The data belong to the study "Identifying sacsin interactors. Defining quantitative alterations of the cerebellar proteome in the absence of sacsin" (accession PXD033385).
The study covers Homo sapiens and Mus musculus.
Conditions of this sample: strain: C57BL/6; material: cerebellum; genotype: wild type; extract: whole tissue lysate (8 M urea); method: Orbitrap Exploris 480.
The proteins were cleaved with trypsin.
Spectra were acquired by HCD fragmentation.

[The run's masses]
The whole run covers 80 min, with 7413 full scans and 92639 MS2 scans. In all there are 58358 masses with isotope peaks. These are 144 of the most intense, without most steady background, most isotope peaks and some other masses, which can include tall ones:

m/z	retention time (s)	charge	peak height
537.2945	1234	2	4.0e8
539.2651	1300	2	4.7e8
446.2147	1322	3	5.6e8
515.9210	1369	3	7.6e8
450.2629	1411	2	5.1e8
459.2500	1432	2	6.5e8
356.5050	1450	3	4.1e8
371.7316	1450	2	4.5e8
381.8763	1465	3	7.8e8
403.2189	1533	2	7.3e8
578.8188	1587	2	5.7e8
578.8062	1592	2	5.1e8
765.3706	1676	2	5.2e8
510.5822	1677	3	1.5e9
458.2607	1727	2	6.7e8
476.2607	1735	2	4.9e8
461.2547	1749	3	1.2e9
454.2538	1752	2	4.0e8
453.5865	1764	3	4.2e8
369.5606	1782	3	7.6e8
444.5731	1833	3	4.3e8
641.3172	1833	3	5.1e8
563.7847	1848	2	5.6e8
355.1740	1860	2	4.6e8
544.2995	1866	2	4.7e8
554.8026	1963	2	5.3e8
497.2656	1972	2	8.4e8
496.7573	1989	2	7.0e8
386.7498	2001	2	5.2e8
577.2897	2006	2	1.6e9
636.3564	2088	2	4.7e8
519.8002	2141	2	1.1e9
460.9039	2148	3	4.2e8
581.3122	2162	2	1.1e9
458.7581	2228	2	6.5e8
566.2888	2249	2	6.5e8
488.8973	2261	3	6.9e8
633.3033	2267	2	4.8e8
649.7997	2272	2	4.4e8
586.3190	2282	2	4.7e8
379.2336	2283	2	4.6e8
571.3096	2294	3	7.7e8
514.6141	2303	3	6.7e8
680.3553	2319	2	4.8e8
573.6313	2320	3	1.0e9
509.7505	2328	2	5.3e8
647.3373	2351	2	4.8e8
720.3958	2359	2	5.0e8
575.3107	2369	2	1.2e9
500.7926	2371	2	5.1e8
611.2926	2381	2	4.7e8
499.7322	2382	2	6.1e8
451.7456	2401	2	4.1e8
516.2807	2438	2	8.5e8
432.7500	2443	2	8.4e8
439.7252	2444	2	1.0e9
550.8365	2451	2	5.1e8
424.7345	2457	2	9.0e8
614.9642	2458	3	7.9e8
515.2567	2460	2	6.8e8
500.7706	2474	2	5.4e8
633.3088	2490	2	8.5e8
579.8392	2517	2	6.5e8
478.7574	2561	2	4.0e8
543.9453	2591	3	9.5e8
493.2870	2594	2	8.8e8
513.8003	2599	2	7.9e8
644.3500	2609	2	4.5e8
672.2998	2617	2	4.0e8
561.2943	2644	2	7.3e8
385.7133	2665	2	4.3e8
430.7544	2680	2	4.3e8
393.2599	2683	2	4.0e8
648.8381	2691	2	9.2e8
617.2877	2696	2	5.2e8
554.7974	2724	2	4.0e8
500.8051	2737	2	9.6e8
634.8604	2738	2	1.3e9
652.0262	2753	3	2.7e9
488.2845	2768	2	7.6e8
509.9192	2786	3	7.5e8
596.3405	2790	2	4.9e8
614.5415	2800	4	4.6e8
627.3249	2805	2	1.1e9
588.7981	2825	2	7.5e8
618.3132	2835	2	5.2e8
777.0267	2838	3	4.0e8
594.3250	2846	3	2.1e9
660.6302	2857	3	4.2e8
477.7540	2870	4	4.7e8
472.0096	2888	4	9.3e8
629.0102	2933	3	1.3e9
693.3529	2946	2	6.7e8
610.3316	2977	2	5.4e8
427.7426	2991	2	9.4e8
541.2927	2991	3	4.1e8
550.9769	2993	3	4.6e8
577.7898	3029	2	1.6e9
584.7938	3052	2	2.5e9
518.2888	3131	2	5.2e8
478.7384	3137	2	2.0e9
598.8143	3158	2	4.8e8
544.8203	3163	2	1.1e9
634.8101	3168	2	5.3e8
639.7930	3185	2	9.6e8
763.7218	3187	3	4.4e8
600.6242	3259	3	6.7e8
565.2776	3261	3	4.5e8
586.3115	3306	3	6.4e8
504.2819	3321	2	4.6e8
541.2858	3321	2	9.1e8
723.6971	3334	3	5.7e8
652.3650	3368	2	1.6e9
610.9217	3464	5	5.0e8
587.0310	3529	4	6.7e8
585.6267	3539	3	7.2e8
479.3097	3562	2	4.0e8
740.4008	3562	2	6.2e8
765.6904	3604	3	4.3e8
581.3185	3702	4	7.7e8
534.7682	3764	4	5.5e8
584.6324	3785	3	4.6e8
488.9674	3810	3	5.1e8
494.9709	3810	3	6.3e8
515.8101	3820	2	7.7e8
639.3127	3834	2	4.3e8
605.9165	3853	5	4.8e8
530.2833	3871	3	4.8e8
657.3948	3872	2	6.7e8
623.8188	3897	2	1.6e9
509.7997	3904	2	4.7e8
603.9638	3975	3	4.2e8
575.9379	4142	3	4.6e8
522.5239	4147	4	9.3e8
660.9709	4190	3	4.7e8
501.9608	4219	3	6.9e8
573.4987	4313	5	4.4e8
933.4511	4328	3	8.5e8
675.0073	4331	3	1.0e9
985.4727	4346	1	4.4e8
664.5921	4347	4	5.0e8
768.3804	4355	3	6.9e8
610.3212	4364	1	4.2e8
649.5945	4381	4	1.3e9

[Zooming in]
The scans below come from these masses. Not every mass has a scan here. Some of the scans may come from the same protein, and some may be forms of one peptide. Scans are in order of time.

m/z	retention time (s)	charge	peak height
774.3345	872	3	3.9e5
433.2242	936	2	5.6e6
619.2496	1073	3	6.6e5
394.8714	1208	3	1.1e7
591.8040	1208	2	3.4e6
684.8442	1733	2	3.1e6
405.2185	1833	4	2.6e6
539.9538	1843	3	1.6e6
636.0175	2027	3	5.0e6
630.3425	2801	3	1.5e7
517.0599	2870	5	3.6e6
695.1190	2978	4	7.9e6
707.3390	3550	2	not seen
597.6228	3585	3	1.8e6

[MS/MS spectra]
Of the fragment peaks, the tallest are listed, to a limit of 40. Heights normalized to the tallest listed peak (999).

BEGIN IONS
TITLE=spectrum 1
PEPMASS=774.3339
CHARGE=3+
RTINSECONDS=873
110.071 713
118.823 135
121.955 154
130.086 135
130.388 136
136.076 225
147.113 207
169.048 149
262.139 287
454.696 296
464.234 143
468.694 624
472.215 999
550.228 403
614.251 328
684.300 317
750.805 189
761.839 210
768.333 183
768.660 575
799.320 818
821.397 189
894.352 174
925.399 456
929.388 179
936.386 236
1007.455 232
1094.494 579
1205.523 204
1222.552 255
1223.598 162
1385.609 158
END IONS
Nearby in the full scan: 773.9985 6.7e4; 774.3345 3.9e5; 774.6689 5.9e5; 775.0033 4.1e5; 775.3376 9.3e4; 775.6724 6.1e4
Ranking:
  READPDDHYQSGEGTQATTDK | 0.99
From: Inositol 1,4,5-trisphosphate-gated calcium channel ITPR1 (Itpr1, P11881)
Fragment annotation: imm(H) (110.07), y1-NH3 (130.09), imm(Y) (136.08), y1 (147.11), y2 (262.14), y4 (464.23), b8++ (468.69), b4 (472.22), b9++ (550.23), b10++ (614.25), b6 (684.30), b13++ (750.81), y14++ (761.84), prec-H2O+++ (768.33), prec-NH3+++ (768.66), b7 (799.32), y8 (821.40), y17++ (925.40), b17++ (929.39), b8 (936.39), y10 (1007.46), y11 (1094.49), y12-NH3 (1205.52), y12 (1222.55), y13 (1385.61)

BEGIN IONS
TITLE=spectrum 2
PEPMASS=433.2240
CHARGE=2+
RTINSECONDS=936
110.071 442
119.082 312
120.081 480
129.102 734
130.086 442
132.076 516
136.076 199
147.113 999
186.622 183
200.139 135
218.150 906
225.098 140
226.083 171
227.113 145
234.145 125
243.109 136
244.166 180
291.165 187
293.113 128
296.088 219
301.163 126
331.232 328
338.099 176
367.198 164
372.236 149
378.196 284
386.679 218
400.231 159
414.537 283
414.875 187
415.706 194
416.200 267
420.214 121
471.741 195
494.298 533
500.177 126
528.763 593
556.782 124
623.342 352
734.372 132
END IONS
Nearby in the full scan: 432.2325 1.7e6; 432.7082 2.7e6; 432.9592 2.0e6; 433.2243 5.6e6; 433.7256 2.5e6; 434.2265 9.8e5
Ranking:
  NQEYIAK | 0.99
From: Inositol 1,4,5-trisphosphate-gated calcium channel ITPR1 (Itpr1, P11881) (or a close relative)
Fragment annotation: y1-H2O (129.10), y1-NH3 (130.09), imm(Y) (136.08), y1 (147.11), y2-H2O (200.14), y2 (218.15), b2-H2O (225.10), b2-NH3 (226.08), b2 (243.11), y3 (331.23), y6-H2O++ (367.20), y4 (494.30), y5 (623.34), y6-NH3 (734.37)
Further peaks fit a co-eluting peptide: SRGVEAARDNM[Oxidation]FSGSK (4+, m/z 432.71): y2 (234.15), y3 (291.17), b3 (301.16), y4 (378.20), b4 (400.23)

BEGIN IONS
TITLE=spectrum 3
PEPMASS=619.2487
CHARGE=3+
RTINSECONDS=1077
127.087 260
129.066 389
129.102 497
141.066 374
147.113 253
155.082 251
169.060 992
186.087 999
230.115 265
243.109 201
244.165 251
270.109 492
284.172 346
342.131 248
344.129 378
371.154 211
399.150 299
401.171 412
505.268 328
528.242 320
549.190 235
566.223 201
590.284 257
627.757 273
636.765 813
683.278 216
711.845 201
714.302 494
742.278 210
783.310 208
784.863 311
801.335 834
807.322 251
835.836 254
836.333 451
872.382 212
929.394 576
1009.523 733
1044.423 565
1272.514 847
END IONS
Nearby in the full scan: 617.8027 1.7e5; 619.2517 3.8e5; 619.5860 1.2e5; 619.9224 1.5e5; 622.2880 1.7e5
Ranking:
  GQGPDEPMDGASGEN[Deamidated]EHK | 0.95
From: Inositol 1,4,5-trisphosphate-gated calcium channel ITPR1 (Itpr1, P11881)
Fragment annotation: int GP-CO (127.09), int GA (129.07), y1-H2O (129.10), y1 (147.11), int GP (155.08), b2-NH3 (169.06), b2 (186.09), b3 (243.11), int GPD (270.11), y2 (284.17), int PDE (342.13), int PMD (344.13), int GPDE (399.15), y7++ (401.17), y4 (528.24), b6-H2O (566.22), y12-H2O++ (627.76), y12++ (636.77), y6 (714.30), y7 (801.34), y15++ (807.32), y16++ (835.84), y16++ iso1 (836.33), y8 (872.38), y9 (929.39), y10 (1044.42), y12 (1272.51)

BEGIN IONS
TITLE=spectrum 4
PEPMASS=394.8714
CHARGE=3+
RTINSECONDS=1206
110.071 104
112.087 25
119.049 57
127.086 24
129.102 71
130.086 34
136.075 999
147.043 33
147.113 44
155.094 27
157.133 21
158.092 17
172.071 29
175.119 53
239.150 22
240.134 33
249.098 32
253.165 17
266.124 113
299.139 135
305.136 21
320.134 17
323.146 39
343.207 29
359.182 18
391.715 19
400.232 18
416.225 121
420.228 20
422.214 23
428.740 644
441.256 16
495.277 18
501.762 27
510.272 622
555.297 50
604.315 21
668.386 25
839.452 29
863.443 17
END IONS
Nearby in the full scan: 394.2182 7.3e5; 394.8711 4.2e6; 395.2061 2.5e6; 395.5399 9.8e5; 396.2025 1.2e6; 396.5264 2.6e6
Ranking:
  YYGNIRPSGR | 0.99
From: Inositol 1,4,5-trisphosphate-gated calcium channel ITPR1 (Itpr1, P11881)
Fragment annotation: imm(R-NH3) (112.09), imm(Y) (136.08), y1-NH3 (158.09), int GN (172.07), y1 (175.12), a2 (299.14), y6++ (343.21), y7-NH3++ (391.72), y7++ (400.23), y4 (416.23), y8-NH3++ (420.23), y8++ (428.74), int GNIR (441.26), y9-NH3++ (501.76), y9++ (510.27), y5-NH3 (555.30), y6-NH3 (668.39), y8-NH3 (839.45)

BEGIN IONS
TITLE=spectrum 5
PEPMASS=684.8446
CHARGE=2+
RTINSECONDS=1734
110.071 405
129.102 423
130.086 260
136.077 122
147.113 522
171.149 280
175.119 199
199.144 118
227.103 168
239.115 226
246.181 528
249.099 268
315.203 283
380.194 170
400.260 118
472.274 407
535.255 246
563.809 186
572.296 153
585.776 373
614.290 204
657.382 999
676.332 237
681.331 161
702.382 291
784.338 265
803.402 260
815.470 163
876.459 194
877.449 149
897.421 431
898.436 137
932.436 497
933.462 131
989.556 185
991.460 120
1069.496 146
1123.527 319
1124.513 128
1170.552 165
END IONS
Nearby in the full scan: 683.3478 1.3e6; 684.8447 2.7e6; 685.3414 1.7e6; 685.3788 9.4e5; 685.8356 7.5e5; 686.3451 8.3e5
Ranking:
  VVTHEDCIPEVK | 0.99
From: Inositol 1,4,5-trisphosphate-gated calcium channel ITPR1 (Itpr1, P11881)
Fragment annotation: imm(H) (110.07), y1-H2O (129.10), y1-NH3 (130.09), y1 (147.11), a2 (171.15), b2 (199.14), int PE (227.10), int TH (239.12), y2 (246.18), y4 (472.27), y9++ (535.26), y10++ (585.78), prec-NH3++ (676.33), b6 (681.33), b7 (784.34), y7 (803.40), b8 (897.42), y8 (932.44), y9 (1069.50), b10 (1123.53), y10 (1170.55)

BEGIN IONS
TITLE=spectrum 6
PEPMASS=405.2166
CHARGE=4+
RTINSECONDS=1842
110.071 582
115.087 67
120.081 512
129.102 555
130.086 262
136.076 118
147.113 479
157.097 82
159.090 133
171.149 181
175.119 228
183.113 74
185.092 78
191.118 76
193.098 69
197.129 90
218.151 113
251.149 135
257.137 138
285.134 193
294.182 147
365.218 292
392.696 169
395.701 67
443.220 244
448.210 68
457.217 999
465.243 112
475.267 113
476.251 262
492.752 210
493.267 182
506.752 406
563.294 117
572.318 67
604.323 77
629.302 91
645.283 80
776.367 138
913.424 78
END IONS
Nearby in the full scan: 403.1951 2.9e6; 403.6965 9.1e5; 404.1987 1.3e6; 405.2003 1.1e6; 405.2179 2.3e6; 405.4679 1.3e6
Ranking:
  HFSQRQEVLQAFK | 0.99
From: Inositol 1,4,5-trisphosphate-gated calcium channel ITPR1 (Itpr1, P11881)
Fragment annotation: imm(H) (110.07), imm(F) (120.08), y1-H2O (129.10), y1-NH3 (130.09), y1 (147.11), y3++ (183.11), a2 (257.14), b2 (285.13), y2 (294.18), y3 (365.22), b6++ (392.70), b7-H2O++ (448.21), b7++ (457.22), y4-H2O (475.27), y4-NH3 (476.25), b8++ (506.75), b9++ (563.29), b7 (913.42)

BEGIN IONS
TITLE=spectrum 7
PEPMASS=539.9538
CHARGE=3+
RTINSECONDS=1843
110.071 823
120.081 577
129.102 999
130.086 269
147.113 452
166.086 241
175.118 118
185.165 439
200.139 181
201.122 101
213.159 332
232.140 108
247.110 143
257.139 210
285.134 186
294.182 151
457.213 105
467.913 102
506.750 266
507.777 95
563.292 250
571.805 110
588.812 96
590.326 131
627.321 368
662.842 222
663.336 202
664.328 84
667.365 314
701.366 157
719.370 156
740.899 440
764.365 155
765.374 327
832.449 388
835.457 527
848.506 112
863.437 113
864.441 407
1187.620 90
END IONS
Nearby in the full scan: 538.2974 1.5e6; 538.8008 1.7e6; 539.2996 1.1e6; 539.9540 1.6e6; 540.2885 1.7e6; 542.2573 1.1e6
The same neutral mass as scan 6, in a different charge state and at about the same time. Recurring here: that scan's b2, b7++, b8++, b9++, y1 and y2.
Ranking:
  HFSQRQEVLQAFK | 0.99
From: Inositol 1,4,5-trisphosphate-gated calcium channel ITPR1 (Itpr1, P11881)
Fragment annotation: imm(H) (110.07), imm(F) (120.08), y1-H2O (129.10), y1-NH3 (130.09), y1 (147.11), int VL-CO (185.17), int VL (213.16), a2 (257.14), b2 (285.13), y2 (294.18), b7++ (457.21), b8++ (506.75), b9++ (563.29), b10++ (627.32), b11++ (662.84), y11++ (667.37), y12++ (740.90)

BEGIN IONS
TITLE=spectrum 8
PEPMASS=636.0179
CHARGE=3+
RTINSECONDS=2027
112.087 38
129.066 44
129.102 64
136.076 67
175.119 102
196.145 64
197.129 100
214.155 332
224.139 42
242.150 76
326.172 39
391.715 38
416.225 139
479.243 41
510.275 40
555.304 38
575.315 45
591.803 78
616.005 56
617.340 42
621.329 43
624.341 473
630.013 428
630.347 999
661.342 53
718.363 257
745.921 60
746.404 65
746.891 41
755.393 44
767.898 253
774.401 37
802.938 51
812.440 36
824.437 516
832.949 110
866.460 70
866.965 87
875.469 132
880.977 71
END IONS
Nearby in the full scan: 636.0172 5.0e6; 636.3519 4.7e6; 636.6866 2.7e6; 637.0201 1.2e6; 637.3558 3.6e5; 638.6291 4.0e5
Against scan 4, the neutral mass is about 723.44 Da heavier. Recurring here: scan 4's y1, y4 and y9++.
Ranking:
  QILVNRYYGNIRPSGR | 0.90
From: Inositol 1,4,5-trisphosphate-gated calcium channel ITPR1 (Itpr1, P11881)
Fragment annotation: imm(R-NH3) (112.09), imm(Y) (136.08), y1 (175.12), a2 (214.16), b2-H2O (224.14), b2 (242.15), y7-NH3++ (391.72), y4 (416.23), y9++ (510.28), y5-NH3 (555.30), y10++ (591.80), prec-H2O+++ (630.01), prec-NH3+++ (630.35), y11-NH3++ (661.34), y12-NH3++ (718.36), b12++ (745.92), y13-NH3++ (767.90), y14-NH3++ (824.44), y14++ (832.95), b15++ (866.46), b15++ iso1 (866.97), y15-NH3++ (880.98)

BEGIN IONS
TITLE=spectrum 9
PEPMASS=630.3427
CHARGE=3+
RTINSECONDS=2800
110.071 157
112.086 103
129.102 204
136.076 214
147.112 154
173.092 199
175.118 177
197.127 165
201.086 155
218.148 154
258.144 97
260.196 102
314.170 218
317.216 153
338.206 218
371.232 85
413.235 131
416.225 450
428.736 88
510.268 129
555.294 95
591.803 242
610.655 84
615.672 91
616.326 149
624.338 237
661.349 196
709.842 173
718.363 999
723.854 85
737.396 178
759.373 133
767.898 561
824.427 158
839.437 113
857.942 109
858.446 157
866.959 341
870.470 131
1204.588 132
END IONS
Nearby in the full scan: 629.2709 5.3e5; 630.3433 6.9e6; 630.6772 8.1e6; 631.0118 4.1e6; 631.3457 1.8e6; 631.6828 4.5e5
Against scan 8, the neutral mass is about 17.03 Da lighter. Recurring here: scan 8's y1, y4, y9++ and y10++. Shifted by that mass, divided by the ion's charge: that scan's b12++ to 737.40, b15++ to 857.94.
Ranking:
  [Gln->pyro-Glu]-QILVNRYYGNIRPSGR | 0.90
From: Inositol 1,4,5-trisphosphate-gated calcium channel ITPR1 (Itpr1, P11881)
Fragment annotation: imm(R-NH3) (112.09), imm(Y) (136.08), y1 (175.12), a2 (197.13), b3 (338.21), y4 (416.23), y8++ (428.74), y9++ (510.27), y5-NH3 (555.29), y10++ (591.80), prec-H2O+++ (624.34), y11-NH3++ (661.35), y12-NH3++ (718.36), b12++ (737.40), y13-NH3++ (767.90), y14-NH3++ (824.43), y8-NH3 (839.44), b15++ (857.94), b15++ iso1 (858.45), b7 (870.47), b10 (1204.59)

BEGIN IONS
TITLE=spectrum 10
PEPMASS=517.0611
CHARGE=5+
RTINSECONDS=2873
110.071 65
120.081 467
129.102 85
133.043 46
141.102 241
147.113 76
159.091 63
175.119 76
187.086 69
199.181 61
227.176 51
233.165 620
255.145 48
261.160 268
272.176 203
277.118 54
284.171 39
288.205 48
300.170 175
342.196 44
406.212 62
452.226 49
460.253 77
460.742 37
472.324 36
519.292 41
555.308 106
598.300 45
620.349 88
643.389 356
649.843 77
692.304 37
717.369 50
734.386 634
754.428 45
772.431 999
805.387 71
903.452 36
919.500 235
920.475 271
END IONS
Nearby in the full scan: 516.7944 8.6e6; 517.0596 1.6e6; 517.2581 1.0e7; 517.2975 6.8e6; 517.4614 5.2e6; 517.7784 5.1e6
Ranking:
  LAHEFLQNFC[Carbamidomethyl]AGNQQNQALLHK | 0.60
From: Inositol 1,4,5-trisphosphate-gated calcium channel ITPR1 (Itpr1, P11881), if the peptide is right
Fragment annotation: imm(H) (110.07), imm(F) (120.08), y1-H2O (129.10), imm(C(cam)) (133.04), y1 (147.11), y2 (284.17), b5 (598.30)

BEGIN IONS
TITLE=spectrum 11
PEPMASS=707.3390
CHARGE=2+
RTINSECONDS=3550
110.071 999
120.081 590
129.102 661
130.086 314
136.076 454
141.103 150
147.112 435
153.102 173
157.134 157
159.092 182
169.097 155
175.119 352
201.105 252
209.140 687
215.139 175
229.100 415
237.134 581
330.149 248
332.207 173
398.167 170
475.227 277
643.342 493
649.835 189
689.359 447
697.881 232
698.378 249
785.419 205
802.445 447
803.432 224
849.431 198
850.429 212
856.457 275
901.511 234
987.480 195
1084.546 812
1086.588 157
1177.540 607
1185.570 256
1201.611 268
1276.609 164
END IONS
Ranking:
  PMTPMAAAPEGNVK | 0.90
From: Inositol 1,4,5-trisphosphate-gated calcium channel ITPR1 (Itpr1, P11881)
Fragment annotation: y1-H2O (129.10), y1-NH3 (130.09), y1 (147.11), a2 (201.11), b2 (229.10), b3 (330.15), int PEGN (398.17), y6 (643.34), y8 (785.42), y9 (856.46), y10 (987.48), y11 (1084.55), y12 (1185.57)

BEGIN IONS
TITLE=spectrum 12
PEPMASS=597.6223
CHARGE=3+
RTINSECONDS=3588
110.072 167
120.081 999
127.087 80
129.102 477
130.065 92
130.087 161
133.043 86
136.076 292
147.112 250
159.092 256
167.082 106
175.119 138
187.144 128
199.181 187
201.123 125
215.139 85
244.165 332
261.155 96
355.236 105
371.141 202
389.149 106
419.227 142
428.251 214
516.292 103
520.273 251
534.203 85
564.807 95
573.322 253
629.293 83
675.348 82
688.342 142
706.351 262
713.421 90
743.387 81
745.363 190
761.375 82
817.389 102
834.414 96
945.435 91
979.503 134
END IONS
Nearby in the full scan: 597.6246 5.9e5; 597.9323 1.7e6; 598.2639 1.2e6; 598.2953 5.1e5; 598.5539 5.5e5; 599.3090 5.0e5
Ranking:
  LLQAPFTDC[Carbamidomethyl]GDGPMLR | 0.90
From: Inositol 1,4,5-trisphosphate-gated calcium channel ITPR1 (Itpr1, P11881)
Fragment annotation: imm(F) (120.08), imm(C(cam)) (133.04), y1 (175.12), a2 (199.18), b3 (355.24), y4 (516.29), y5 (573.32), y6 (688.34), y7 (745.36)
Further peaks fit a co-eluting peptide: EMQYFMQQWTGTNK (3+, m/z 597.93): y1 (147.11), y2 (261.16), b3 (389.15), y4 (419.23), y5 (520.27), y6 (706.35), y7 (834.41)

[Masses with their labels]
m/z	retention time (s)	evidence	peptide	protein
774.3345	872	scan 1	READPDDHYQSGEGTQATTDK	Itpr1
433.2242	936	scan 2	NQEYIAK	Itpr1 (or a close relative)
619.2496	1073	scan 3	GQGPDEPMDGASGEN[Deamidated]EHK	Itpr1
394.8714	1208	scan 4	YYGNIRPSGR	Itpr1
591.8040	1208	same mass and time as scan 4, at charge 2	YYGNIRPSGR	Itpr1
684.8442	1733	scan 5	VVTHEDCIPEVK	Itpr1
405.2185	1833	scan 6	HFSQRQEVLQAFK	Itpr1
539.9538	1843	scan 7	HFSQRQEVLQAFK	Itpr1
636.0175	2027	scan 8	QILVNRYYGNIRPSGR	Itpr1
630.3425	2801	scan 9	[Gln->pyro-Glu]-QILVNRYYGNIRPSGR	Itpr1
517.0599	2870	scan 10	LAHEFLQNFC[Carbamidomethyl]AGNQQNQALLHK (uncertain)	Itpr1, if the peptide is right
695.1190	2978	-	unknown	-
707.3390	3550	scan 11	PMTPMAAAPEGNVK	Itpr1
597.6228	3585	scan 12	LLQAPFTDC[Carbamidomethyl]GDGPMLR	Itpr1

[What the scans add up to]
- Scans 1, 2, 3, 4, 5, 6, 7, 8, 9, 11 and 12: 9 peptides of Inositol 1,4,5-trisphosphate-gated calcium channel ITPR1 (Itpr1, P11881). These scans cover residues 522-537, 570-576, 943-956, 1086-1098, 1136-1153, 1408-1419, 1737-1752 and 1931-1951 of its 2749 residues. 1 of the peptides could also come from a close relative. Scan 10 may belong here too.